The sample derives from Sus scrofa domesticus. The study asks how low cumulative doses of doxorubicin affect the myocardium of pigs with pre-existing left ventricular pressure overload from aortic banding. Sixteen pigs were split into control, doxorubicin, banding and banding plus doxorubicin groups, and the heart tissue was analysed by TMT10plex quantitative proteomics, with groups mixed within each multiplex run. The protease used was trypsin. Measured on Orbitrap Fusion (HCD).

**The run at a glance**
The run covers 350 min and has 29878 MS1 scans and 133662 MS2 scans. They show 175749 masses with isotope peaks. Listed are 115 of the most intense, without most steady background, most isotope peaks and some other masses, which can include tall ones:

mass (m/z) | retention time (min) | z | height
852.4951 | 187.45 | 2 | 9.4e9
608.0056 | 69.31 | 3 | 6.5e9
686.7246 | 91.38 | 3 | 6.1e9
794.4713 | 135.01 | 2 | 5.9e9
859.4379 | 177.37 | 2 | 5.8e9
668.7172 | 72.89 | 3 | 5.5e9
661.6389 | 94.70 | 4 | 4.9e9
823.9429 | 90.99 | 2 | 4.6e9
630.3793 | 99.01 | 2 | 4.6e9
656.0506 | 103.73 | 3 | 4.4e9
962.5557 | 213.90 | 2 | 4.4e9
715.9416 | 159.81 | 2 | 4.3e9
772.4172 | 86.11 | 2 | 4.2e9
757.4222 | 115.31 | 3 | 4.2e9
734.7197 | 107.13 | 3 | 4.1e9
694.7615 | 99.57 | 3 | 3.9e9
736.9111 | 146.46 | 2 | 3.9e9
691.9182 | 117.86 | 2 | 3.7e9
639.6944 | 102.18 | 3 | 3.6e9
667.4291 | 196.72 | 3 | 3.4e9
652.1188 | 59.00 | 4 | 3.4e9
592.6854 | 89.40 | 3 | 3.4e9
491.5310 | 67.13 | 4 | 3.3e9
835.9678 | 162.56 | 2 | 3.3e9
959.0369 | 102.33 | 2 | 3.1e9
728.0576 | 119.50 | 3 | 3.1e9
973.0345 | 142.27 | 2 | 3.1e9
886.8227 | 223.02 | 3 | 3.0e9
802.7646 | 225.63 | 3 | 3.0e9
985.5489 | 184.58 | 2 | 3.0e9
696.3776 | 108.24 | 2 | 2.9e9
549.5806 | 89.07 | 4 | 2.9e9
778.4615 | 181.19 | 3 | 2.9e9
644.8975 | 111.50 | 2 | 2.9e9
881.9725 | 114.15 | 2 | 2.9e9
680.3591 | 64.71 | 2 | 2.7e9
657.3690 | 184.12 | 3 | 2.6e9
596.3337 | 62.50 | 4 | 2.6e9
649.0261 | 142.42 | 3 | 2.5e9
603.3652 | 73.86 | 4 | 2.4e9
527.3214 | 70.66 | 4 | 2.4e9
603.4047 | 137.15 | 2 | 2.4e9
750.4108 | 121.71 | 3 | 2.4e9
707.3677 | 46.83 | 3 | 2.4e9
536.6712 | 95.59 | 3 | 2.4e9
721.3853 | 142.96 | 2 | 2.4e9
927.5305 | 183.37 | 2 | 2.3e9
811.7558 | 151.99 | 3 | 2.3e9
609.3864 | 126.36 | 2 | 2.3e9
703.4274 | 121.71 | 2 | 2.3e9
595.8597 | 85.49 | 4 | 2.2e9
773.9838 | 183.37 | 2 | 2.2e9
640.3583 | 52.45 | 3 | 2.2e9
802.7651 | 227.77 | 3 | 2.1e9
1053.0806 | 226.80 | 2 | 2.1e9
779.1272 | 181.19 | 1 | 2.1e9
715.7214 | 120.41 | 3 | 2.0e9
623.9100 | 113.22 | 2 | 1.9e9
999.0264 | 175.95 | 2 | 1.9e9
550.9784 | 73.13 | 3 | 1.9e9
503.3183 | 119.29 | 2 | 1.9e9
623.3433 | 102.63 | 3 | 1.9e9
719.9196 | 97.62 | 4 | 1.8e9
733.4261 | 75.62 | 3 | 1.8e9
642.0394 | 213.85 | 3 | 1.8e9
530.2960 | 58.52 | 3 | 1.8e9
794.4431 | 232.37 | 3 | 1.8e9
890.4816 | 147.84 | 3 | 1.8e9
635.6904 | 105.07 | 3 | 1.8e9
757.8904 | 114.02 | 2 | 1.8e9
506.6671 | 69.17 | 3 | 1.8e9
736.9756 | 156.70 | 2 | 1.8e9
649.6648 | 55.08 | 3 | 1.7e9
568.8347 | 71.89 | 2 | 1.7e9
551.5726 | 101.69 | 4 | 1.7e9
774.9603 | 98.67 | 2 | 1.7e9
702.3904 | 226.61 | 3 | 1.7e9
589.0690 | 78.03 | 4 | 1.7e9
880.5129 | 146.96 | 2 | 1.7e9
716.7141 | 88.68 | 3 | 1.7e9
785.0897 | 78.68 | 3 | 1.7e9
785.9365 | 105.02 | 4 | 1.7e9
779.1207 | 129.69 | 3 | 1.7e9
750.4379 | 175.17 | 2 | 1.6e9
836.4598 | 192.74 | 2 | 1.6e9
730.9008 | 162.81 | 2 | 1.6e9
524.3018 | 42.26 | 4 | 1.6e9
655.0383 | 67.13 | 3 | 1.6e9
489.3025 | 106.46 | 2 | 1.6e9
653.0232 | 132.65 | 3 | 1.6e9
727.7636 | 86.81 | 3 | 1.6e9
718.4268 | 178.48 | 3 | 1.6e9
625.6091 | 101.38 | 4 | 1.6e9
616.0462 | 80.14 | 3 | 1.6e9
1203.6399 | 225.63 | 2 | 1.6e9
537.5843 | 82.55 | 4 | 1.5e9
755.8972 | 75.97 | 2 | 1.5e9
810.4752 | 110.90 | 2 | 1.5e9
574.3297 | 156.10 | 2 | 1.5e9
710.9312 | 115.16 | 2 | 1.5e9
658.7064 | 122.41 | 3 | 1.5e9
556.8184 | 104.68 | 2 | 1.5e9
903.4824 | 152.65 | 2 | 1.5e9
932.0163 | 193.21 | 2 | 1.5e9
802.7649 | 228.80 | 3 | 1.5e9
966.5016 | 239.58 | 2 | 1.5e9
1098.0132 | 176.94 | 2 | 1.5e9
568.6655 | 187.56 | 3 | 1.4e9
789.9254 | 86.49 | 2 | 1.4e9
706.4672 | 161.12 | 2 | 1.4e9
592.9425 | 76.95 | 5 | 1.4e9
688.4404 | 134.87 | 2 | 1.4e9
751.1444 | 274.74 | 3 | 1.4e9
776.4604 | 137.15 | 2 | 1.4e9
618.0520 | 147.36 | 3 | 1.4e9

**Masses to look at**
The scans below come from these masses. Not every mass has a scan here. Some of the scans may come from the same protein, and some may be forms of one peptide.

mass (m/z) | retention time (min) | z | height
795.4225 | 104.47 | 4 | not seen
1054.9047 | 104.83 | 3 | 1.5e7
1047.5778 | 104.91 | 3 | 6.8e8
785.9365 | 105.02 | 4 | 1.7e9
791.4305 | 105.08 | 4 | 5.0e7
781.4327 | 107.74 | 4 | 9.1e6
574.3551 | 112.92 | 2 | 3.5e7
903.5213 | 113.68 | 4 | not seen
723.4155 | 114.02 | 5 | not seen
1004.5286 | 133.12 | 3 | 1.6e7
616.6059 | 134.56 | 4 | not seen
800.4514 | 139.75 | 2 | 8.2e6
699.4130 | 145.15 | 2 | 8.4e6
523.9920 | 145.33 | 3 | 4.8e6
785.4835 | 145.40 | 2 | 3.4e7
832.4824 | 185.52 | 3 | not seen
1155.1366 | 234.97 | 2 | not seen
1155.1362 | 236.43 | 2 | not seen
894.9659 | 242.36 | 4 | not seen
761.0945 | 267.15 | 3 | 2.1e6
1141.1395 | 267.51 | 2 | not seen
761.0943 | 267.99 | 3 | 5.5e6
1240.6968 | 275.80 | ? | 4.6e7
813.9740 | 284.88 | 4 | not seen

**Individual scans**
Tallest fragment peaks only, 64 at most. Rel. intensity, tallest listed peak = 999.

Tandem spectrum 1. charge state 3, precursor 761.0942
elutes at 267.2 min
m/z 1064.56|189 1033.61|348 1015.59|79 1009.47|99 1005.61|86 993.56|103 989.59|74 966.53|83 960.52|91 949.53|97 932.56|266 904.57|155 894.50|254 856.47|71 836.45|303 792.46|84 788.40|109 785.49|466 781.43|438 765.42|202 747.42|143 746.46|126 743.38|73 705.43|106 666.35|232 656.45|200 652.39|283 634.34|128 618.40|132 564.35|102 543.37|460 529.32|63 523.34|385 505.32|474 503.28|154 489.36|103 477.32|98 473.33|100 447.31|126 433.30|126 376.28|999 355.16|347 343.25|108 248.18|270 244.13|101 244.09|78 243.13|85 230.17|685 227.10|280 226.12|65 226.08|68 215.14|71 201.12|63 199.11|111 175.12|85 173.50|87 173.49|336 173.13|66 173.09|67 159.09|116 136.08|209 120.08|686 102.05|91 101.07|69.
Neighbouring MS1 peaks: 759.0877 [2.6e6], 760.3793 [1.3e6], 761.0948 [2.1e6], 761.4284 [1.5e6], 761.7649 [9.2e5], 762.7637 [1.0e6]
Proposed peptide: [+229.1629]-IK[+72.0211]IEFTPEQIEEFK[+229.1629], 75%
Protein: Myosin light chain 3 (MYL3, A0A8D1E7N7), if the peptide is right
Peaks accounted for:
y1 +K[+229.1629]: 376.28
y2 +F: 523.34
y3 +E: 652.39
y4 +E: 781.43
b1 +[+229.1629]-I: 343.25
b2 +K[+72.0211]: 543.37
b3 +I: 656.45
b4 +E: 785.49
b5 +F: 932.56
b6 +T: 1033.61
b6-18: 1015.59
a5: 904.57
a6: 1005.61
internal-TP: 199.11
internal-IE-28: 215.14
internal-PE: 227.10
internal-IE: 243.13
internal-PEQ: 355.16
imm Q: 101.07
imm E: 102.05
imm F: 120.08
tag ion: 230.17

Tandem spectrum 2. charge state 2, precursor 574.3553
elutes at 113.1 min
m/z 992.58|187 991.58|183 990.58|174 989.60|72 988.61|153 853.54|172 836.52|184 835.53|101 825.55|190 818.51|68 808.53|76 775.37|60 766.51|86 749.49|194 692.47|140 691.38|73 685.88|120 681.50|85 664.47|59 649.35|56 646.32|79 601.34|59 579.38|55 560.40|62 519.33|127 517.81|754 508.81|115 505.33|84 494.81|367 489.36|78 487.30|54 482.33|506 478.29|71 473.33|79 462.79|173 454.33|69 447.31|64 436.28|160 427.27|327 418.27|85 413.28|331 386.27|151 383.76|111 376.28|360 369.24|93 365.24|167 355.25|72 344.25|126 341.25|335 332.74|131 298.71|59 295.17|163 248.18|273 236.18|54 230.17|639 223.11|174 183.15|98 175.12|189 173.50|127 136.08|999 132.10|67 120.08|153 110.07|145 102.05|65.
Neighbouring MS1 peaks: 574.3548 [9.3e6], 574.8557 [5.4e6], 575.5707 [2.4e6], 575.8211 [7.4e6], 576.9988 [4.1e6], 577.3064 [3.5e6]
Proposed peptide: [+229.1629]-RLPIGSYI, 99%
Protein: Mimecan (OGN, A0A8D0X3E2)
Peaks accounted for:
y1 +I: 132.10
y2 +Y: 295.17
y6: 649.35
b1 +[+229.1629]-R: 386.27
b4(2+) +LPI: 355.25
b5 +G: 766.51
b5(2+): 383.76
b6 +S: 853.54
b6(2+): 427.27
b7(2+) +Y: 508.81
b2-17: 482.33
b3-17: 579.38
b4-17: 692.47
b5-17: 749.49
b6-18: 835.53
b6-17: 836.52
b6-18(2+): 418.27
a6: 825.55
imm Y: 136.08
tag ion: 230.17

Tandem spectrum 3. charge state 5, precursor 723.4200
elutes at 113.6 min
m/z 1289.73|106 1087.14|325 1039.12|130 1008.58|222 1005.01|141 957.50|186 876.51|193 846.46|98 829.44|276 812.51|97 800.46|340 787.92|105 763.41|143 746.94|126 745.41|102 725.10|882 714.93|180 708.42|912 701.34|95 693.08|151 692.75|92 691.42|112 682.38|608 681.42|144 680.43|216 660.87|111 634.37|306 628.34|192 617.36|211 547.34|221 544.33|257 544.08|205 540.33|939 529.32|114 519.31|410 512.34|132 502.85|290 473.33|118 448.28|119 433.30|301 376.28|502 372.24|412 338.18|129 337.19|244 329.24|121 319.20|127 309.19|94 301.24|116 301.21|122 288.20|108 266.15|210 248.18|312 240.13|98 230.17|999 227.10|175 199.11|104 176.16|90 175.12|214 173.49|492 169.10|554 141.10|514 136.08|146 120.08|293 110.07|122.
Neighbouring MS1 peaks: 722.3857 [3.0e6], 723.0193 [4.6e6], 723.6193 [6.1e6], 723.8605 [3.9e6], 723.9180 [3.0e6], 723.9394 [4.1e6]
Proposed peptide: [+229.1629]-AAPAPAPAPAPAPEPPK[+229.1629]EPEFDASK[+229.1629]IK[+229.1629] isolated at M+2, 90%
Protein: Myosin light chain 3 (MYL3, A0A8D1E7N7)
Peaks accounted for:
y1 +K[+229.1629]: 376.28
y5(2+): 502.85
y9(2+): 746.94
y12(3+) +PK[+229.1629]E: 692.75
y13(2+) +P: 1087.14
y13(3+): 725.10
y15(3+) +PE: 800.46
b1 +[+229.1629]-A: 301.21
b2 +A: 372.24
b4 +PA: 540.33
b6 +PA: 708.42
b8 +PA: 876.51
a4: 512.34
a6: 680.43
internal-APA: 240.13
internal-PAP: 266.15
internal-APAP: 337.19
imm F: 120.08
tag ion: 230.17
y12(3+) isotope: 693.08

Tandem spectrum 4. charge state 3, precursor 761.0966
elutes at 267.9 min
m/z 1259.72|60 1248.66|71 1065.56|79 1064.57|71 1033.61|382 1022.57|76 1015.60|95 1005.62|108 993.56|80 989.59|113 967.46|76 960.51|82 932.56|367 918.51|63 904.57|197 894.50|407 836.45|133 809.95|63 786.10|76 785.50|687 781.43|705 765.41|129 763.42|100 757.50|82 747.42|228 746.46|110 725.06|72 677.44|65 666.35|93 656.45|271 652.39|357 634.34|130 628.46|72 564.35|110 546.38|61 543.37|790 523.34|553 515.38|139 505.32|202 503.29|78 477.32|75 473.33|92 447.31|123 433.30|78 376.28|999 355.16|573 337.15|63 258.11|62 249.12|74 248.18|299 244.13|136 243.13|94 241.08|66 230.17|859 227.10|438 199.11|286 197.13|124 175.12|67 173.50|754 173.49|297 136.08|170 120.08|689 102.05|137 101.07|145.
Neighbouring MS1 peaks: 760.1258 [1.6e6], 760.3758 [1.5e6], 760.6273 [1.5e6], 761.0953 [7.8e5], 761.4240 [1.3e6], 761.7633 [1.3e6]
Proposed peptide: [+229.1629]-IK[+72.0211]IEFTPEQIEEFK[+229.1629], 75%
Protein: Myosin light chain 3 (MYL3, A0A8D1E7N7), if the peptide is right
Peaks accounted for:
y1 +K[+229.1629]: 376.28
y2 +F: 523.34
y3 +E: 652.39
y4 +E: 781.43
y6 +QI: 1022.57
y8 +PE: 1248.66
b2 +[+229.1629]-IK[+72.0211]: 543.37
b3 +I: 656.45
b4 +E: 785.50
b5 +F: 932.56
b6 +T: 1033.61
y4-18: 763.42
b6-18: 1015.60
a2: 515.38
a3: 628.46
a4: 757.50
a5: 904.57
a6: 1005.62
internal-TP: 199.11
internal-PE: 227.10
internal-IE: 243.13
internal-FT: 249.12
internal-EQ: 258.11
internal-PEQ-18: 337.15
internal-PEQ: 355.16
imm Q: 101.07
imm E: 102.05
imm F: 120.08
tag ion: 230.17

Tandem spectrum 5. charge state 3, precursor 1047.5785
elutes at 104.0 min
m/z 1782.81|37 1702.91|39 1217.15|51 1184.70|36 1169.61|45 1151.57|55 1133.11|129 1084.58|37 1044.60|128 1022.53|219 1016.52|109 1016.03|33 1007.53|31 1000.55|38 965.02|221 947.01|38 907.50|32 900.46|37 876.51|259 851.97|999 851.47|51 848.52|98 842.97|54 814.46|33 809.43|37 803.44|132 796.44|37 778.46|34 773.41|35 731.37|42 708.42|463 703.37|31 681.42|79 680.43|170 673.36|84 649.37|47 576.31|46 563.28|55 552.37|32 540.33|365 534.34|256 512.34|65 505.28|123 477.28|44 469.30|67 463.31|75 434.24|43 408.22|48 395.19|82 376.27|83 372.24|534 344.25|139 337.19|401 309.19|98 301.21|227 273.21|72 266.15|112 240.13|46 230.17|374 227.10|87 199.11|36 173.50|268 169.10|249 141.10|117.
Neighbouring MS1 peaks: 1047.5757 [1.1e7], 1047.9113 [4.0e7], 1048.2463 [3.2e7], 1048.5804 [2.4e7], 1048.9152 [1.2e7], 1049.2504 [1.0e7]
Proposed peptide: [+229.1629]-AAPAPAPAPAPAPEPPK[+229.1629]EPEFDASK[+229.1629], 99%
Protein: Myosin light chain 3 (MYL3, A0A8D1E7N7)
Peaks accounted for:
y1 +K[+229.1629]: 376.27
y2 +S: 463.31
y3 +A: 534.34
y4 +D: 649.37
y5 +F: 796.44
y7 +PE: 1022.53
y8 +E: 1151.57
y10(2+) +PK[+229.1629]: 803.44
y11(2+) +P: 851.97
y13(2+) +PE: 965.02
y16(2+) +APA: 1084.58
y17(2+) +P: 1133.11
y19(2+) +PA: 1217.15
b1 +[+229.1629]-A: 301.21
b2 +A: 372.24
b3 +P: 469.30
b4 +A: 540.33
b6 +PA: 708.42
b8 +PA: 876.51
b10 +PA: 1044.60
y11-18(2+): 842.97
a1: 273.21
a2: 344.25
a4: 512.34
a6: 680.43
a8: 848.52
internal-AP-28: 141.10
internal-AP: 169.10
internal-PE-28: 199.11
internal-PE: 227.10
internal-APA: 240.13
internal-PAP: 266.15
internal-APAP: 337.19
internal-PAPE: 395.19
internal-PAPAP: 434.24
internal-PAPAPA: 505.28
internal-PPK[+229.1629]: 552.37
internal-PAPAPE: 563.28
internal-PEPPK[+229.1629]: 778.46
tag ion: 230.17

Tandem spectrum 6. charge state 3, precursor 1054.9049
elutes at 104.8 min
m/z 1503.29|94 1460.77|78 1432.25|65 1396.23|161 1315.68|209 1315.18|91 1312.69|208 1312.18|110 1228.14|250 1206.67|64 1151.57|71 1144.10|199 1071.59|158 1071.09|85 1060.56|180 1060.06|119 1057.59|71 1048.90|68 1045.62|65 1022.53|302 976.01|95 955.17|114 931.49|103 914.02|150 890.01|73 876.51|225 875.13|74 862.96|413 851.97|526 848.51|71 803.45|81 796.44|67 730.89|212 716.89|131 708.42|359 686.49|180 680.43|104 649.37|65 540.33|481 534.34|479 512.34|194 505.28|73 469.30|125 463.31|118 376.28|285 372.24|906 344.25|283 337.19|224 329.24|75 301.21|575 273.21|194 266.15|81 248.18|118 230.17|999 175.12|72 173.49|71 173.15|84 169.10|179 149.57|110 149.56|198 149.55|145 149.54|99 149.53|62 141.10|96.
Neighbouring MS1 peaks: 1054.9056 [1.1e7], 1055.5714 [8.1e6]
Relative to scan 5, the neutral mass is about 21.98 Da heavier. Shared peaks include that scan's y2, y3, y4, y5, y7, y8, y10(2+) and y11(2+). Shifted by that mass, divided by the ion's charge: scan 5's y13(2+) to 976.01, y17(2+) to 1144.10, y19(2+) to 1228.14.
Proposed peptide: [+229.1629]-AAPAPAPAPAPAPEPPK[+229.1629]EPEFDASK[+229.1629], carrying a sodium ion in place of a proton (+21.982 Da) at an undetermined site, 90%
Protein: Myosin light chain 3 (MYL3, A0A8D1E7N7)
Peaks accounted for:
y1 +K[+229.1629]: 376.28
y2 +S: 463.31
y3 +A: 534.34
y4 +D: 649.37
y5 +F: 796.44
y7 +PE: 1022.53
y8 +E: 1151.57
y10(2+) +PK[+229.1629]: 803.45
y11(2+) +P: 851.97
y13(2+) +PE[+21.9819]: 976.01
y15(2+) +PA: 1060.06
y17(2+) +PA: 1144.10
y19(2+) +PA: 1228.14
y21(2+) +PA: 1312.18
y23(2+) +PA: 1396.23
b1 +[+229.1629]-A: 301.21
b2 +A: 372.24
b3 +P: 469.30
b4 +A: 540.33
b6 +PA: 708.42
b8 +PA: 876.51
b14: 1460.77
b18(2+): 1071.09
b22(2+): 1315.18
a1: 273.21
a2: 344.25
a4: 512.34
a6: 680.43
a8: 848.51
precursor-18(3+): 1048.90
internal-AP-28: 141.10
internal-AP: 169.10
internal-PAP: 266.15
internal-APAP: 337.19
internal-PAPAPA: 505.28
tag ion: 230.17
y15(2+) isotope: 1060.56
b18(2+) isotope: 1071.59
y21(2+) isotope: 1312.69
b22(2+) isotope: 1315.68

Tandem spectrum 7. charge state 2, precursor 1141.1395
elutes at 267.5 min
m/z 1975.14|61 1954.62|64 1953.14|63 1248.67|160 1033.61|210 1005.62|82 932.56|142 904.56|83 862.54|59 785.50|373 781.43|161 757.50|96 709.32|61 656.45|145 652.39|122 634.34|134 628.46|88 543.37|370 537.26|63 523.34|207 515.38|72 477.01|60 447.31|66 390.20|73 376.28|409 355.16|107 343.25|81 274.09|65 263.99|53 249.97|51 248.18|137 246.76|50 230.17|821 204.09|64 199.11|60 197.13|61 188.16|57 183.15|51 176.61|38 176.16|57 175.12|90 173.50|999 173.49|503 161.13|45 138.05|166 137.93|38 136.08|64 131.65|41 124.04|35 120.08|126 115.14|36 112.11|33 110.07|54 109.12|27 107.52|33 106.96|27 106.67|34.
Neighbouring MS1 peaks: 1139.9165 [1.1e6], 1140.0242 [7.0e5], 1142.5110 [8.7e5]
Proposed peptide: [+229.1629]-IK[+72.0211]IEFTPEQIEEFK[+229.1629], 75%
Protein: Myosin light chain 3 (MYL3, A0A8D1E7N7), if the peptide is right
Peaks accounted for:
y1 +K[+229.1629]: 376.28
y2 +F: 523.34
y3 +E: 652.39
y4 +E: 781.43
y8: 1248.67
b1 +[+229.1629]-I: 343.25
b2 +K[+72.0211]: 543.37
b3 +I: 656.45
b4 +E: 785.50
b5 +F: 932.56
b6 +T: 1033.61
a2: 515.38
a3: 628.46
a4: 757.50
a5: 904.56
a6: 1005.62
internal-PEQ: 355.16
internal-IEF: 390.20
imm F: 120.08
tag ion: 230.17

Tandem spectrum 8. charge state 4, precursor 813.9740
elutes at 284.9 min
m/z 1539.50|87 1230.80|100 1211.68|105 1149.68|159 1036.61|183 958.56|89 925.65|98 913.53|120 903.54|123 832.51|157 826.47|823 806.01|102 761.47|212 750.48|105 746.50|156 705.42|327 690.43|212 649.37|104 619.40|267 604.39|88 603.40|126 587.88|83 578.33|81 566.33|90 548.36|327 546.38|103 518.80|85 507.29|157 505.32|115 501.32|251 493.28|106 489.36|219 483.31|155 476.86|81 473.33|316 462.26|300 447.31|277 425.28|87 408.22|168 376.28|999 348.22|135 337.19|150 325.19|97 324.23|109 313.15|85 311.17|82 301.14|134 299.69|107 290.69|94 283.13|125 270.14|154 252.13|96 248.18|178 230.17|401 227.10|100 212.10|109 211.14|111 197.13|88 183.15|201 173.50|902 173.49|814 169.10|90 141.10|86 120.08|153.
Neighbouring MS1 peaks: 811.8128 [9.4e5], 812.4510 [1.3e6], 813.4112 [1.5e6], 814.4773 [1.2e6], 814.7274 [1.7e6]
Proposed peptide: [+229.1629]-AVTPPMPLLTPATPGGLPPAAAVAAAAATAK[+229.1629], 90%
Protein: Poly(U)-binding-splicing factor PUF60 (PUF60, A0A8D1ZZN8)
Peaks accounted for:
y1 +K[+229.1629]: 376.28
y2 +A: 447.31
y3 +T: 548.36
y4 +A: 619.40
y5 +A: 690.43
y6 +A: 761.47
y7 +A: 832.51
y8 +A: 903.54
y14(2+): 705.42
b3 +[+229.1629]-AVT: 501.32
b6 +PPM: 826.47
b8 +PL: 1036.61
b9 +L: 1149.68
b3-18: 483.31
a3: 473.33
internal-PGG: 212.10
internal-TPA-18: 252.13
internal-TPA: 270.14
internal-PAAA: 311.17
internal-TPGG: 313.15
internal-PLL: 324.23
internal-PGGL: 325.19
internal-PPAA: 337.19
internal-PPAAA: 408.22
internal-PLLT: 425.28
internal-PPAAAV: 507.29
tag ion: 230.17

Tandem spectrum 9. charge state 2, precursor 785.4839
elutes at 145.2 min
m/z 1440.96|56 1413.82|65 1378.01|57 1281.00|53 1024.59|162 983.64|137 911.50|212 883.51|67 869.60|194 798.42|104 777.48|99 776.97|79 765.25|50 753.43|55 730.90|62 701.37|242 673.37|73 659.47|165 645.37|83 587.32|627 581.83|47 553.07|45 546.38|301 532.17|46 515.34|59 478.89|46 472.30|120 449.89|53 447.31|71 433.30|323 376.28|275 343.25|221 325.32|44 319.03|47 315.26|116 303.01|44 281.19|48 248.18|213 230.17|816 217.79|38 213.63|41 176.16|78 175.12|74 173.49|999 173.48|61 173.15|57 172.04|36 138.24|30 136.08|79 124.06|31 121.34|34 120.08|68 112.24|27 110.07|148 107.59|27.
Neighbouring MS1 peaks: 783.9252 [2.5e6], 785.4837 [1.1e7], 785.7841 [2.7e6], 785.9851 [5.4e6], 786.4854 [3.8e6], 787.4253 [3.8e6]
Proposed peptide: [+229.1629]-LEDNPIILGK[+229.1629], 99%
Protein: Mimecan (OGN, A0A8D0X3E2)
Peaks accounted for:
y1 +K[+229.1629]: 376.28
y2 +G: 433.30
y3 +L: 546.38
y4 +I: 659.47
y6 +PI: 869.60
y7 +N: 983.64
b1 +[+229.1629]-L: 343.25
b2 +E: 472.30
b3 +D: 587.32
b4 +N: 701.37
b5 +P: 798.42
b6 +I: 911.50
b7 +I: 1024.59
a1: 315.26
a4: 673.37
a6: 883.51
precursor-17(2+): 776.97
tag ion: 230.17
precursor-17(2+) isotope: 777.48

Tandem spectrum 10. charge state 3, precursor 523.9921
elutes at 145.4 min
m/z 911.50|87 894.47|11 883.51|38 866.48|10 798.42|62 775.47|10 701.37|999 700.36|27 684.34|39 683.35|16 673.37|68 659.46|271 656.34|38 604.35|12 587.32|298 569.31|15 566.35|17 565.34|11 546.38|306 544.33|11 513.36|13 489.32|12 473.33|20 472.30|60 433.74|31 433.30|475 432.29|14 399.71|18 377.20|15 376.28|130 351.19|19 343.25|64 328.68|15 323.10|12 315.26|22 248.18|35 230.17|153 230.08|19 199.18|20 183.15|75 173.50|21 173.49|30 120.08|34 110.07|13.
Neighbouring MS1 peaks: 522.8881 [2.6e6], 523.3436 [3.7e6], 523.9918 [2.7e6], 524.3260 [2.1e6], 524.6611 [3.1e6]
Same neutral mass as scan 9, in a different charge state and at about the same time. Shared peaks include scan 9's b3, b4, b5, b6, y1, y2, y3 and y4.
Proposed peptide: [+229.1629]-LEDNPIILGK[+229.1629], 99%
Protein: Mimecan (OGN, A0A8D0X3E2)
Peaks accounted for:
y1 +K[+229.1629]: 376.28
y2 +G: 433.30
y3 +L: 546.38
y4 +I: 659.46
b1 +[+229.1629]-L: 343.25
b2 +E: 472.30
b3 +D: 587.32
b4 +N: 701.37
b5 +P: 798.42
b6 +I: 911.50
b3-18: 569.31
b4-18: 683.35
b4-17: 684.34
b6-17: 894.47
a1: 315.26
a4: 673.37
a6: 883.51
internal-DN: 230.08
tag ion: 230.17

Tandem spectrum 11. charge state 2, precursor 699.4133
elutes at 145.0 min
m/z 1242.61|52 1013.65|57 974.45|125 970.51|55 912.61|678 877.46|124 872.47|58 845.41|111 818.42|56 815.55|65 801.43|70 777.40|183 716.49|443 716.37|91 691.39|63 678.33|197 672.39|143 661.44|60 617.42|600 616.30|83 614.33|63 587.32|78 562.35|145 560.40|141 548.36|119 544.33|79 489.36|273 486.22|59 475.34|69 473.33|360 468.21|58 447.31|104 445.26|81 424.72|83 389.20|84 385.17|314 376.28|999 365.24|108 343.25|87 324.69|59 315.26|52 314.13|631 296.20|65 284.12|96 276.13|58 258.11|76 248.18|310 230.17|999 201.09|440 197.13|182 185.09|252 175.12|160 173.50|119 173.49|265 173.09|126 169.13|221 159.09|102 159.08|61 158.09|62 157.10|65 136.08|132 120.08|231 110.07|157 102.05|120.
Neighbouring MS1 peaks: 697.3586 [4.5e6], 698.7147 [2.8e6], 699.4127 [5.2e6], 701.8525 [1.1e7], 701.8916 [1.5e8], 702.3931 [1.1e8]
Proposed peptide: [+42.0106]-AAEATPVVGALK[+229.1629], 99%
Protein: 2'-deoxynucleoside 5'-phosphate N-hydrolase 1 (DNPH1, A0A8D2AIZ3)
Peaks accounted for:
y1 +K[+229.1629]: 376.28
y2 +L: 489.36
y3 +A: 560.40
y4 +G: 617.42
y5 +V: 716.49
y6 +V: 815.55
y7 +P: 912.61
y8 +T: 1013.65
b2 +[+42.0106]-AA: 185.09
b3 +E: 314.13
b4 +A: 385.17
b5 +T: 486.22
b5-18: 468.21
a2: 157.10
internal-PVV: 296.20
imm E: 102.05
tag ion: 230.17

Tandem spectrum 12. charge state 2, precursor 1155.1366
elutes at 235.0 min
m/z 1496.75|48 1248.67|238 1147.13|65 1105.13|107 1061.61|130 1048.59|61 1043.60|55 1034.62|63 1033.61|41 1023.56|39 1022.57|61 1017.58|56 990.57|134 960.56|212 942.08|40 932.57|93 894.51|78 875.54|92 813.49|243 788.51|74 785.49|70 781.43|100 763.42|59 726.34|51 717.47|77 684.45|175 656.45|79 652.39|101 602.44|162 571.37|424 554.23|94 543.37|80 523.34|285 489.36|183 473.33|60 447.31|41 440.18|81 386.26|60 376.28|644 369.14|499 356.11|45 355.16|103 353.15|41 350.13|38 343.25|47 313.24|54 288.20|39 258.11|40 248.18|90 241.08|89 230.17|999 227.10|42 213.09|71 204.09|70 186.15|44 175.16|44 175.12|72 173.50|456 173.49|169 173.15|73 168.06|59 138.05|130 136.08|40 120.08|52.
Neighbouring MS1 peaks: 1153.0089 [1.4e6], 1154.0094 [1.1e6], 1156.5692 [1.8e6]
Proposed peptide: [+229.1629]-IK[+100.0160]IEFTPEQIEEFK[+229.1629], 90%
Protein: Myosin light chain 3 (MYL3, A0A8D1E7N7)
Peaks accounted for:
y1 +K[+229.1629]: 376.28
y2 +F: 523.34
y3 +E: 652.39
y4 +E: 781.43
y5 +I: 894.51
y6 +Q: 1022.57
y8 +PE: 1248.67
b1 +[+229.1629]-I: 343.25
b2 +K[+100.0160]: 571.37
b3 +I: 684.45
b4 +E: 813.49
b5 +F: 960.56
b6 +T: 1061.61
y4-18: 763.42
b6-18: 1043.60
a2: 543.37
a3: 656.45
a4: 785.49
a5: 932.57
a6: 1033.61
internal-PEQ: 355.16
imm F: 120.08
tag ion: 230.17

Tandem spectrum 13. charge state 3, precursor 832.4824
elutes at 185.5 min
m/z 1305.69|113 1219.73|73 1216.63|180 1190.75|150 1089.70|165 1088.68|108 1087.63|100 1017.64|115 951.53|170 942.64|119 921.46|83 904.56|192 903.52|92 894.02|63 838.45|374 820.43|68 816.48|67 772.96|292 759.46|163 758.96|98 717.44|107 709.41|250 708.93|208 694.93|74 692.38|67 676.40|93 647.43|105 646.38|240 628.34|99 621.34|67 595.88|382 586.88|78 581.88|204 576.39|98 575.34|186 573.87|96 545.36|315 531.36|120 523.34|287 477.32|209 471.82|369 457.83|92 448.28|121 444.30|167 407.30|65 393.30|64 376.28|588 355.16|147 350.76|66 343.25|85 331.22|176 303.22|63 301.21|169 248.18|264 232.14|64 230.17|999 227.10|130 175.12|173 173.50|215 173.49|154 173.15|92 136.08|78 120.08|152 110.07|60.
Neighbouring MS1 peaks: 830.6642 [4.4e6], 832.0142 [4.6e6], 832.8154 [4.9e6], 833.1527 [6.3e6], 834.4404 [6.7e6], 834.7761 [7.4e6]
Against scan 12, the neutral mass is about 186.17 Da heavier. Shared peaks include that scan's b1, y1 and y2.
Proposed peptide: [+229.1629]-IK[+229.1629]IEFTPEQIEE[+57.0215]FK[+229.1629], 90%
Protein: Myosin light chain 3 (MYL3, A0A8D1E7N7)
Peaks accounted for:
y1 +K[+229.1629]: 376.28
y2 +F: 523.34
y3 +E[+57.0215]: 709.41
y4 +E: 838.45
y5 +I: 951.53
y8 +PEQ: 1305.69
b1 +[+229.1629]-I: 343.25
b2(2+) +K[+229.1629]: 350.76
b3(2+) +I: 407.30
b4 +E: 942.64
b4(2+): 471.82
b5 +F: 1089.70
b5(2+): 545.36
b6 +T: 1190.75
b6(2+): 595.88
b8(2+) +PE: 708.93
b9(2+) +Q: 772.96
b11(2+) +IE: 894.02
y3-17: 692.38
y4-18: 820.43
b6-18(2+): 586.88
internal-PE: 227.10
internal-PEQ: 355.16
imm F: 120.08
tag ion: 230.17

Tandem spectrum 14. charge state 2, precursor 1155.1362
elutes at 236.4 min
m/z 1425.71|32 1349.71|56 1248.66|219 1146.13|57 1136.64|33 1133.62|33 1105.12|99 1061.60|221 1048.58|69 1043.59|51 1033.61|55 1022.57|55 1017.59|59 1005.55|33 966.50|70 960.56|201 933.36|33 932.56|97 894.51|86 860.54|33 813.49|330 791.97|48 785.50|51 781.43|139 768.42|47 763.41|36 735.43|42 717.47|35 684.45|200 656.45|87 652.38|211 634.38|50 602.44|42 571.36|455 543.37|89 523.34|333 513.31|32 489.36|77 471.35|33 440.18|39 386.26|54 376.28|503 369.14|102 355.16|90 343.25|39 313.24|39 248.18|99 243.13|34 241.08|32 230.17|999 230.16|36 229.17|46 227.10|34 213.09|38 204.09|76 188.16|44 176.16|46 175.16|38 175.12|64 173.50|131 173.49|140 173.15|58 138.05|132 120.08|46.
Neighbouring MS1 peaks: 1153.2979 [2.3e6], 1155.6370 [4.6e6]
Same precursor as scan 12. Recurring here: scan 12's b6, y1, y2, y3, y4, y5, y6 and y8.
Proposed peptide: [+229.1629]-IK[+100.0160]IEFTPEQIEEFK[+229.1629], 90%
Protein: Myosin light chain 3 (MYL3, A0A8D1E7N7)
Peaks accounted for:
y1 +K[+229.1629]: 376.28
y2 +F: 523.34
y3 +E: 652.38
y4 +E: 781.43
y5 +I: 894.51
y6 +Q: 1022.57
y8 +PE: 1248.66
y9 +T: 1349.71
b1 +[+229.1629]-I: 343.25
b2 +K[+100.0160]: 571.36
b3 +I: 684.45
b4 +E: 813.49
b5 +F: 960.56
b6 +T: 1061.60
y3-18: 634.38
y4-18: 763.41
y6-17: 1005.55
b6-18: 1043.59
a2: 543.37
a3: 656.45
a4: 785.50
a5: 932.56
a6: 1033.61
precursor-18(2+): 1146.13
internal-PE: 227.10
internal-IE: 243.13
internal-PEQ: 355.16
imm F: 120.08
tag ion: 230.17

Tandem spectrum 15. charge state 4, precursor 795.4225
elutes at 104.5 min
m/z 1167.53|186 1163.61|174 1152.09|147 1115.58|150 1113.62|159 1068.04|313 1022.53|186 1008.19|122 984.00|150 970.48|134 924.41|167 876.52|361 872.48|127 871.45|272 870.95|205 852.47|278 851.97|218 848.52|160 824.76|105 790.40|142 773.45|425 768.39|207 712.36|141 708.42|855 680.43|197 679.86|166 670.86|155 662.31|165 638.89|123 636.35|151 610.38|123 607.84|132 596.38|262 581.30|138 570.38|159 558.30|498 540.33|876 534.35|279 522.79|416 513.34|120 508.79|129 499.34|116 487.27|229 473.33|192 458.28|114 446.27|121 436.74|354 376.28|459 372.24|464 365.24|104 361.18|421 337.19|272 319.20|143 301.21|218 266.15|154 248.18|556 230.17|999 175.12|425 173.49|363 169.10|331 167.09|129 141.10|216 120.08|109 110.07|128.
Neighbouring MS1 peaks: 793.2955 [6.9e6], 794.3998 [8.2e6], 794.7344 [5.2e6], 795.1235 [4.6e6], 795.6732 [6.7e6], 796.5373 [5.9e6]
Proposed peptide: [+229.1629]-AAPAPAPAPAPAPEPPK[+229.1629]EPEFDASK[+229.1629] + a calcium ion in place of two protons (+37.947 Da) (site open), 40%
Protein: Myosin light chain 3 (MYL3, A0A8D1E7N7), if the peptide is right
Peaks accounted for:
y1 +K[+229.1629]: 376.28
y3 +AS: 534.35
y7: 1022.53
y11(2+): 851.97
y13(2+) +PE[+37.9469]: 984.00
y15(2+) +PA: 1068.04
y15(3+): 712.36
y17(2+) +PA: 1152.09
y17(3+): 768.39
b1 +[+229.1629]-A: 301.21
b2 +A: 372.24
b4 +PA: 540.33
b6 +PA: 708.42
b8 +PA: 876.52
a6: 680.43
a8: 848.52
internal-PAP: 266.15
internal-APAP: 337.19
imm F: 120.08
tag ion: 230.17
y11(2+) isotope: 852.47

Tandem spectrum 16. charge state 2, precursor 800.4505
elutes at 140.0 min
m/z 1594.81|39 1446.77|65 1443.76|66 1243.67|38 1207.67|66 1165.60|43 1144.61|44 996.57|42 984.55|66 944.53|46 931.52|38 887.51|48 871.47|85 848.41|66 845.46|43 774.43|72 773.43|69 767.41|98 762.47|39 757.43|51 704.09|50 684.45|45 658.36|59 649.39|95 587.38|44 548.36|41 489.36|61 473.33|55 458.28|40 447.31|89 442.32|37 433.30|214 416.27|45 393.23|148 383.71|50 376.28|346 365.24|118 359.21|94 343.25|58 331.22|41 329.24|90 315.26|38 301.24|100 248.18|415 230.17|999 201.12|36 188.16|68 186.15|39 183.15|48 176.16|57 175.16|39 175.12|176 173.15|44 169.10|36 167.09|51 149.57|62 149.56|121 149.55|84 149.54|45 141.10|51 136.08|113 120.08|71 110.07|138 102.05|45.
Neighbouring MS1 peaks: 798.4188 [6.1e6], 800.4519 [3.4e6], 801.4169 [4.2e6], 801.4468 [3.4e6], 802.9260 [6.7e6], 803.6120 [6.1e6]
Proposed peptide: [+229.1629]-YPNSFIC[+57.0215]LK[+229.1629], 99%
Protein: Mimecan (OGN, A0A8D0X3E2)
Peaks accounted for:
y1 +K[+229.1629]: 376.28
y2 +L: 489.36
y3 +C[+57.0215]: 649.39
y4 +I: 762.47
y6 +SF: 996.57
y8 +PN: 1207.67
b1 +[+229.1629]-Y: 393.23
a1: 365.24
imm F: 120.08
imm Y: 136.08
tag ion: 230.17
Probable co-eluting peptide: [+229.1629]-EVAEVNLWGTVR/2 at m/z 801.44, with y1 175.12, b2 458.28, b4 658.36, b5 757.43, y7 845.46, b6 871.47, y8 944.53, b7 984.55, y10 1144.61, y11 1243.67

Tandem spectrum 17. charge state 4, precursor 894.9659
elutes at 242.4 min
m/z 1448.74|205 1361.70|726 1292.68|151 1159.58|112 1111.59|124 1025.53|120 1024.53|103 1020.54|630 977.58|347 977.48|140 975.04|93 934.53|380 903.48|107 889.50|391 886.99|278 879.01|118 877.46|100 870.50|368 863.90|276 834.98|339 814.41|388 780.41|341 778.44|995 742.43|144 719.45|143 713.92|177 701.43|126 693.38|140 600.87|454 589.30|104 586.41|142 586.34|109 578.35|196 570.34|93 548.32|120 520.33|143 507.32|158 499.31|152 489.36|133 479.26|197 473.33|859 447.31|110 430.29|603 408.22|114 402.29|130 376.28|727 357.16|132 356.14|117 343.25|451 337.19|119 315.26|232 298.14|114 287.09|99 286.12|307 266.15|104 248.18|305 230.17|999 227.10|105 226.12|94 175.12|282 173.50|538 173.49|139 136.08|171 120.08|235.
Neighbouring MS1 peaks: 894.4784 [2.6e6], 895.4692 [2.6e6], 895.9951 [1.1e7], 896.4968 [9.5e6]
Proposed peptide: [+229.1629]-IQDVGFMPMGAVAPGAPPAAAAPEAAEEDLPK[+229.1629], 90%
Protein: Mitochondrial ribosomal protein L12 (MRPL12, A0A8D1TLW2)
Peaks accounted for:
y1 +K[+229.1629]: 376.28
y2 +P: 473.33
y3 +L: 586.41
y4 +D: 701.43
y16(2+): 903.48
b1 +[+229.1629]-I: 343.25
b3 +QD: 586.34
b5 +VG: 742.43
b6 +F: 889.50
b7 +M: 1020.54
a1: 315.26
internal-APG: 226.12
internal-APP: 266.15
internal-PMG: 286.12
internal-APE: 298.14
internal-APPA: 337.19
internal-PMGA: 357.16
internal-PPAAA: 408.22
internal-PPAAAA: 479.26
imm F: 120.08
tag ion: 230.17

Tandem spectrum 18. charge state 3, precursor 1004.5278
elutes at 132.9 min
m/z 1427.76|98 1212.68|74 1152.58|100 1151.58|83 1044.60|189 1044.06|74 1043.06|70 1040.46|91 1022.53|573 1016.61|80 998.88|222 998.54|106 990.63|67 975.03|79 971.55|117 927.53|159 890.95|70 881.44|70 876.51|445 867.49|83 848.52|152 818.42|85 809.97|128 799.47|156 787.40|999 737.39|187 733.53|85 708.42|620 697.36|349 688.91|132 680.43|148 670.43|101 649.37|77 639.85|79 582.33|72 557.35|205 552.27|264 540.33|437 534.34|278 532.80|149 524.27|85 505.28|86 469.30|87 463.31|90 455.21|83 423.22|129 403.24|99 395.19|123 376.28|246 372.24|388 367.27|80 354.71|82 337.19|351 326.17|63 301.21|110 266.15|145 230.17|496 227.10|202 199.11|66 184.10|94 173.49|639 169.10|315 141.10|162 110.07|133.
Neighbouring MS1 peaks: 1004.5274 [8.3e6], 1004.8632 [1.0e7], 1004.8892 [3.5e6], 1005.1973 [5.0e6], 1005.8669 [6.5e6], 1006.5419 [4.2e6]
Relative to scan 5, this peptide measures about 129.15 Da lighter. Shared peaks include scan 5's b8, b10, y1, y2, y3, y4, y7 and y8. Shifted by that mass, divided by the ion's charge: scan 5's y11(2+) to 787.40, y19(2+) to 1152.58.
Proposed peptide: [+229.1629]-AAPAPAPAPAPAPEPPK[+100.0160]EPEFDASK[+229.1629], 70%
Protein: Myosin light chain 3 (MYL3, A0A8D1E7N7), if the peptide is right
Peaks accounted for:
y1 +K[+229.1629]: 376.28
y2 +S: 463.31
y3 +A: 534.34
y4 +D: 649.37
y7 +PEF: 1022.53
y8 +E: 1151.58
y11(2+) +PPK[+100.0160]: 787.40
y19(2+): 1152.58
b1 +[+229.1629]-A: 301.21
b2 +A: 372.24
b3 +P: 469.30
b4 +A: 540.33
b6 +PA: 708.42
b8 +PA: 876.51
b10 +PA: 1044.60
b19(2+): 1044.06
a6: 680.43
a8: 848.52
a10: 1016.61
internal-AP-28: 141.10
internal-AP: 169.10
internal-PE-28: 199.11
internal-PE: 227.10
internal-PAP: 266.15
internal-PK[+100.0160]: 326.17
internal-APAP: 337.19
internal-PAPE: 395.19
internal-PPK[+100.0160]: 423.22
internal-PK[+100.0160]E: 455.21
internal-PAPAPA: 505.28
internal-EPPK[+100.0160]: 552.27
tag ion: 230.17

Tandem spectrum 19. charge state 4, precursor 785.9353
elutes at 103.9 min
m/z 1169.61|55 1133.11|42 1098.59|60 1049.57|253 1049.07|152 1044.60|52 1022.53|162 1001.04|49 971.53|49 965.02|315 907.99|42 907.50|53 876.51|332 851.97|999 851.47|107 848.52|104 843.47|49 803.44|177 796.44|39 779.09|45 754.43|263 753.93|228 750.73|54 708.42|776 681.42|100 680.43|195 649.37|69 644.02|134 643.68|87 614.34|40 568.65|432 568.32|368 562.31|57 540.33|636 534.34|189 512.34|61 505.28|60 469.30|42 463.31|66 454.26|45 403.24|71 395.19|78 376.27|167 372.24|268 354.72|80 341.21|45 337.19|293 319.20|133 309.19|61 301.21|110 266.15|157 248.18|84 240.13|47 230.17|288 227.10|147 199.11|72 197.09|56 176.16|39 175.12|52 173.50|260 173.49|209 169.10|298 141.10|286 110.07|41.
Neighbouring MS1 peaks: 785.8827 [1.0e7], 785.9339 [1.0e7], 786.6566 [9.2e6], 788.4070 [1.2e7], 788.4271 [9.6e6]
Same neutral mass as scan 5, at another charge and at about the same time. The peaks in common include scan 5's y3, y4, y5, y7, y10(2+), y11(2+), y13(2+) and y17(2+).
Proposed peptide: [+229.1629]-AAPAPAPAPAPAPEPPK[+229.1629]EPEFDASK[+229.1629], 99%
Protein: Myosin light chain 3 (MYL3, A0A8D1E7N7)
Peaks accounted for:
y1 +K[+229.1629]: 376.27
y2 +S: 463.31
y3 +A: 534.34
y4 +D: 649.37
y5 +F: 796.44
y7 +PE: 1022.53
y10(2+) +PK[+229.1629]E: 803.44
y11(2+) +P: 851.97
y11(3+): 568.32
y13(2+) +PE: 965.02
y13(3+): 643.68
y15(2+) +PA: 1049.07
y17(2+) +PA: 1133.11
b1 +[+229.1629]-A: 301.21
b2 +A: 372.24
b3 +P: 469.30
b4 +A: 540.33
b6 +PA: 708.42
b8 +PA: 876.51
b10 +PA: 1044.60
a4: 512.34
a6: 680.43
a8: 848.52
internal-AP-28: 141.10
internal-AP: 169.10
internal-PE-28: 199.11
internal-PE: 227.10
internal-APA: 240.13
internal-PAP: 266.15
internal-APAP: 337.19
internal-PAPE: 395.19
internal-PAPAPA: 505.28
tag ion: 230.17
y11(3+) isotope: 568.65
y13(3+) isotope: 644.02
y15(2+) isotope: 1049.57

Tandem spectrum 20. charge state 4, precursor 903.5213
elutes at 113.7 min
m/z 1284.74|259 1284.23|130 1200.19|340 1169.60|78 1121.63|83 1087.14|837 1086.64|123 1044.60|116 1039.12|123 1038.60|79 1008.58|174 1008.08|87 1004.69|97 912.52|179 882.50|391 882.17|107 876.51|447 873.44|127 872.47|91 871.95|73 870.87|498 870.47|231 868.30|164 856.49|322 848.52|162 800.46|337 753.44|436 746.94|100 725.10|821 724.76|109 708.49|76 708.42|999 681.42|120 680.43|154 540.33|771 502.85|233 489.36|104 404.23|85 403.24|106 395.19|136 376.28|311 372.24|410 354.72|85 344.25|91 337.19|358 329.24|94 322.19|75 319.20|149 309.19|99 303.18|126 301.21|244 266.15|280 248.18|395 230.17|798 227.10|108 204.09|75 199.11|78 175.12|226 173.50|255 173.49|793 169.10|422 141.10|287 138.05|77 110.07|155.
Compared with scan 5, the neutral mass is about 470.34 Da heavier. Shared peaks include that scan's b1, b2, b4, b6, b8, b10 and y1. Shifted by that mass, divided by the ion's charge: scan 5's y3 to 1004.69 (y5 here), y11(2+) to 1087.14 (y13(2+) here), y13(2+) to 1200.19 (y15(2+) here).
Proposed peptide: [+229.1629]-AAPAPAPAPAPAPEPPK[+229.1629]EPEFDASK[+229.1629]IK[+229.1629], 99%
Protein: Myosin light chain 3 (MYL3, A0A8D1E7N7)
Peaks accounted for:
y1 +K[+229.1629]: 376.28
y2 +I: 489.36
y5 +ASK[+229.1629]: 1004.69
y5(2+): 502.85
y9(2+): 746.94
y13(2+): 1087.14
y13(3+): 725.10
y15(2+) +PE: 1200.19
y15(3+): 800.46
y17(2+) +PA: 1284.23
y17(3+): 856.49
y19(3+) +PA: 912.52
b1 +[+229.1629]-A: 301.21
b2 +A: 372.24
b4 +PA: 540.33
b6 +PA: 708.42
b8 +PA: 876.51
b10 +PA: 1044.60
a2: 344.25
a6: 680.43
a8: 848.52
internal-AP-28: 141.10
internal-AP: 169.10
internal-PE-28: 199.11
internal-PE: 227.10
internal-PAP: 266.15
internal-APAP: 337.19
internal-PAPE: 395.19
tag ion: 230.17
y17(2+) isotope: 1284.74

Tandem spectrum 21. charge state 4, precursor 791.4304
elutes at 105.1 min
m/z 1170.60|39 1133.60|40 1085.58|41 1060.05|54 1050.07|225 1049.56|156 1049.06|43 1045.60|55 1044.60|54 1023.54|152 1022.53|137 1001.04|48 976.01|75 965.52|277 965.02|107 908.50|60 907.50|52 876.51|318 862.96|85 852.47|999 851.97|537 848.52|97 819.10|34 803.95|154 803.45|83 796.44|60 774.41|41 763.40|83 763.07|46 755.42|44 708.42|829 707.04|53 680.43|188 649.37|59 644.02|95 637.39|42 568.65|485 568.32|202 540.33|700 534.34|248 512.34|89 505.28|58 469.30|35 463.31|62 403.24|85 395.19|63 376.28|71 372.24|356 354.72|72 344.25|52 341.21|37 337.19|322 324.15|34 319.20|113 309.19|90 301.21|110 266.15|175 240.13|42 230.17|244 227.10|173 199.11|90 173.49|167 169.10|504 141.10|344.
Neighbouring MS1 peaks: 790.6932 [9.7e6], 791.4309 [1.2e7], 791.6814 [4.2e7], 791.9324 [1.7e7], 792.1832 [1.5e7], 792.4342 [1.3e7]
Same neutral mass as scan 6, at another charge and at about the same time. The peaks in common include scan 6's y3, y4, y5, y7, y10(2+), y11(2+), y13(2+) and y15(2+).
Proposed peptide: [+229.1629]-AAPAPAPAPAPAPEPPK[+229.1629]EPEFDASK[+229.1629], carrying a sodium ion in place of a proton (+21.982 Da) at an undetermined site, 90%
Protein: Myosin light chain 3 (MYL3, A0A8D1E7N7)
Peaks accounted for:
y1 +K[+229.1629]: 376.28
y2 +S: 463.31
y3 +A: 534.34
y4 +D: 649.37
y5 +F: 796.44
y7 +PE: 1022.53
y10(2+) +PK[+229.1629]E: 803.45
y11(2+) +P: 851.97
y11(3+): 568.32
y13(2+) +PE[+21.9819]: 976.01
y15(2+) +PA: 1060.05
y15(3+): 707.04
y17(3+) +PA: 763.07
y19(3+) +PA: 819.10
b1 +[+229.1629]-A: 301.21
b2 +A: 372.24
b3 +P: 469.30
b4 +A: 540.33
b5 +P: 637.39
b6 +A: 708.42
b8 +PA: 876.51
b10 +PA: 1044.60
y18-18(2+): 1170.60
a2: 344.25
a4: 512.34
a6: 680.43
a8: 848.52
internal-AP-28: 141.10
internal-AP: 169.10
internal-EP-28: 199.11
internal-EP: 227.10
internal-APA: 240.13
internal-PAP: 266.15
internal-APAP: 337.19
internal-PAPAPA: 505.28
tag ion: 230.17
y17(3+) isotope: 763.40
y10(2+) isotope: 803.95
y11(2+) isotope: 852.47
y7 isotope: 1023.54
b10 isotope: 1045.60

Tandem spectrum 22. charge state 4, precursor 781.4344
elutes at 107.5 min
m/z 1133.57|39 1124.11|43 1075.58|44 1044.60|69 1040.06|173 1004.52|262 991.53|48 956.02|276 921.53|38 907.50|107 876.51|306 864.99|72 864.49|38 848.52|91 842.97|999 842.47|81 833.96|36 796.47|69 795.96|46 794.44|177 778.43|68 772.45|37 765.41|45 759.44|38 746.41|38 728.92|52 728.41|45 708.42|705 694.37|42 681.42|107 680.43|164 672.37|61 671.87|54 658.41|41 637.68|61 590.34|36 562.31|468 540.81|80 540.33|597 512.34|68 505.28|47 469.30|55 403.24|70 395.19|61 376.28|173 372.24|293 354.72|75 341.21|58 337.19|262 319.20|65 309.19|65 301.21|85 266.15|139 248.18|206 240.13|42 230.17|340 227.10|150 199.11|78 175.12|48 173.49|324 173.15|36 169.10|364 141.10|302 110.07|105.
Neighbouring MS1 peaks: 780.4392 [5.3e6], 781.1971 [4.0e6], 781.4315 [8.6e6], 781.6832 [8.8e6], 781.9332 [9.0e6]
Compared with scan 19, this peptide measures about 18.00 Da lighter. The peaks in common include scan 19's b1, b2, b3, b4, b6, b8, b10 and y1. Shifted by that mass, divided by the ion's charge: scan 19's y5 to 778.43, y7 to 1004.52, y10(2+) to 794.44, y11(2+) to 842.97, y11(3+) to 562.31.
Proposed peptide: [+229.1629]-AAPAPAPAPAPAPEPPK[+229.1629]EPEFD[-18.0106]ASK[+229.1629], 75%; [+229.1629]-AAPAPAPAPAPAPEPPK[+229.1629]EPEFDAS[-18.0106]K[+229.1629], 5%
The site of the modification is ambiguous.
Protein: Myosin light chain 3 (MYL3, A0A8D1E7N7)
Fragments explained for the leading candidate:
y1 +K[+229.1629]: 376.28
y5: 778.43
y7 +PE: 1004.52
y8 +E: 1133.57
y10(2+) +PK[+229.1629]: 794.44
y11(2+) +P: 842.97
y11(3+): 562.31
y12(2+) +E: 907.50
y13(2+) +P: 956.02
y13(3+): 637.68
y14(2+) +A: 991.53
y15(2+) +P: 1040.06
y16(2+) +A: 1075.58
y17(2+) +P: 1124.11
b1 +[+229.1629]-A: 301.21
b2 +A: 372.24
b3 +P: 469.30
b4 +A: 540.33
b6 +PA: 708.42
b8 +PA: 876.51
b10 +PA: 1044.60
y11-18(2+): 833.96
a4: 512.34
a6: 680.43
a8: 848.52
internal-AP-28: 141.10
internal-AP: 169.10
internal-PE-28: 199.11
internal-PE: 227.10
internal-APA: 240.13
internal-PAP: 266.15
internal-APAP: 337.19
internal-PAPE: 395.19
internal-PAPAPA: 505.28
tag ion: 230.17

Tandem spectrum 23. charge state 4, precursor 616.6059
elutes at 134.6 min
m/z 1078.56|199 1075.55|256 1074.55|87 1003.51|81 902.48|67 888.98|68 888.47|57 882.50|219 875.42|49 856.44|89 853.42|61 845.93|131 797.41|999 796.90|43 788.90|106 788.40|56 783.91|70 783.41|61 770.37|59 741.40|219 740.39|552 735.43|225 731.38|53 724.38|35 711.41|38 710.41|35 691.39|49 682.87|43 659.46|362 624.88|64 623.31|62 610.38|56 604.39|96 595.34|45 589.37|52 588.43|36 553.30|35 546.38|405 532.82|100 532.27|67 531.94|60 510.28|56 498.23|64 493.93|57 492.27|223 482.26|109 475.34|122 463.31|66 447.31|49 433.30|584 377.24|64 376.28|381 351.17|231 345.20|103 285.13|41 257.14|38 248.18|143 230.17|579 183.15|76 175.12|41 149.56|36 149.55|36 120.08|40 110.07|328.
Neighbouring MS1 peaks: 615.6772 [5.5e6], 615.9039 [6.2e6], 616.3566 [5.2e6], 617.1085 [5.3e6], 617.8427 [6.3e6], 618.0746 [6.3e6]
Proposed peptide: [+229.1629]-DHIEEIRLEDNPIILGK[+229.1629] isolated at M+1, 99%
Protein: Mimecan (OGN, A0A8D0X3E2)
Peaks accounted for:
y1 +K[+229.1629]: 376.28
y2 +G: 433.30
y3 +L: 546.38
y4 +I: 659.46
b1 +[+229.1629]-D: 345.20
b2 +H: 482.26
b3 +I: 595.34
b4 +E: 724.38
b5 +E: 853.42
b9(2+): 682.87
b10(2+) +D: 740.39
b10(3+): 493.93
b11(2+) +N: 797.41
b11(3+): 531.94
b12(2+) +P: 845.93
b13(2+) +I: 902.48
b7-17(2+): 553.30
b10-18(2+): 731.38
b11-18(2+): 788.40
b11-17(2+): 788.90
imm H: 110.07
tag ion: 230.17
b11(3+) isotope: 532.27

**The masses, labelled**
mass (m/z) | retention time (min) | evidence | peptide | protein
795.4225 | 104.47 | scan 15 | [+229.1629]-AAPAPAPAPAPAPEPPK[+229.1629]EPEFDASK[+229.1629] with a calcium ion in place of two protons (+37.947 Da) (unlocalised) (only a guess) | MYL3, if the peptide is right
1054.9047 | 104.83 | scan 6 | [+229.1629]-AAPAPAPAPAPAPEPPK[+229.1629]EPEFDASK[+229.1629], carrying a sodium ion in place of a proton (+21.982 Da) at an undetermined site | MYL3
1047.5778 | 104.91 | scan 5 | [+229.1629]-AAPAPAPAPAPAPEPPK[+229.1629]EPEFDASK[+229.1629] | MYL3
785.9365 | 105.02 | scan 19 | [+229.1629]-AAPAPAPAPAPAPEPPK[+229.1629]EPEFDASK[+229.1629] | MYL3
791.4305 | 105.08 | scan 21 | [+229.1629]-AAPAPAPAPAPAPEPPK[+229.1629]EPEFDASK[+229.1629], carrying a sodium ion in place of a proton (+21.982 Da) at an undetermined site | MYL3
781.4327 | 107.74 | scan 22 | [+229.1629]-AAPAPAPAPAPAPEPPK[+229.1629]EPEFD[-18.0106]ASK[+229.1629] (site uncertain) | MYL3
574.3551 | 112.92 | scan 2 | [+229.1629]-RLPIGSYI | OGN
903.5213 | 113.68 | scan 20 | [+229.1629]-AAPAPAPAPAPAPEPPK[+229.1629]EPEFDASK[+229.1629]IK[+229.1629] | MYL3
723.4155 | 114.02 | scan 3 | [+229.1629]-AAPAPAPAPAPAPEPPK[+229.1629]EPEFDASK[+229.1629]IK[+229.1629] isolated at M+2 | MYL3
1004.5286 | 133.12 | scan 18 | [+229.1629]-AAPAPAPAPAPAPEPPK[+100.0160]EPEFDASK[+229.1629] (uncertain) | MYL3, if the peptide is right
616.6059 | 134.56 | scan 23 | [+229.1629]-DHIEEIRLEDNPIILGK[+229.1629] isolated at M+1 | OGN
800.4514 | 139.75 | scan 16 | [+229.1629]-YPNSFIC[+57.0215]LK[+229.1629] | OGN
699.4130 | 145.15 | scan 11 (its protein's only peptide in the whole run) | [+42.0106]-AAEATPVVGALK[+229.1629] | DNPH1 (rests on one peptide)
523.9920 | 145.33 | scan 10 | [+229.1629]-LEDNPIILGK[+229.1629] | OGN
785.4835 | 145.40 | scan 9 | [+229.1629]-LEDNPIILGK[+229.1629] | OGN
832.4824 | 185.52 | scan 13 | [+229.1629]-IK[+229.1629]IEFTPEQIEE[+57.0215]FK[+229.1629] | MYL3
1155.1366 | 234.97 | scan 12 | [+229.1629]-IK[+100.0160]IEFTPEQIEEFK[+229.1629] | MYL3
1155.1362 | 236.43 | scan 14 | [+229.1629]-IK[+100.0160]IEFTPEQIEEFK[+229.1629] | MYL3
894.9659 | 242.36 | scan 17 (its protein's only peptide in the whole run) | [+229.1629]-IQDVGFMPMGAVAPGAPPAAAAPEAAEEDLPK[+229.1629] | MRPL12 (rests on one peptide)
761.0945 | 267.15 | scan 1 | [+229.1629]-IK[+72.0211]IEFTPEQIEEFK[+229.1629] (uncertain) | MYL3, if the peptide is right
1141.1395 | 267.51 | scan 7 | [+229.1629]-IK[+72.0211]IEFTPEQIEEFK[+229.1629] (uncertain) | MYL3, if the peptide is right
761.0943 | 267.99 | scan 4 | [+229.1629]-IK[+72.0211]IEFTPEQIEEFK[+229.1629] (uncertain) | MYL3, if the peptide is right
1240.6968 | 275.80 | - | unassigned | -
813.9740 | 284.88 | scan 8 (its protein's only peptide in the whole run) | [+229.1629]-AVTPPMPLLTPATPGGLPPAAAVAAAAATAK[+229.1629] | PUF60 (rests on one peptide)

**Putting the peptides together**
- Scans 2, 9, 10, 16 and 23: 4 peptides of Mimecan (OGN, A0A8D0X3E2). These scans cover residues 265-298 of its 298 residues.
- Scans 3, 5, 6, 12, 13, 14, 19, 20, 21 and 22: 3 peptides of Myosin light chain 3 (MYL3, A0A8D1E7N7). These scans cover residues 60-98 of its 238 residues. Scans 1, 4, 7, 15 and 18 may belong here too.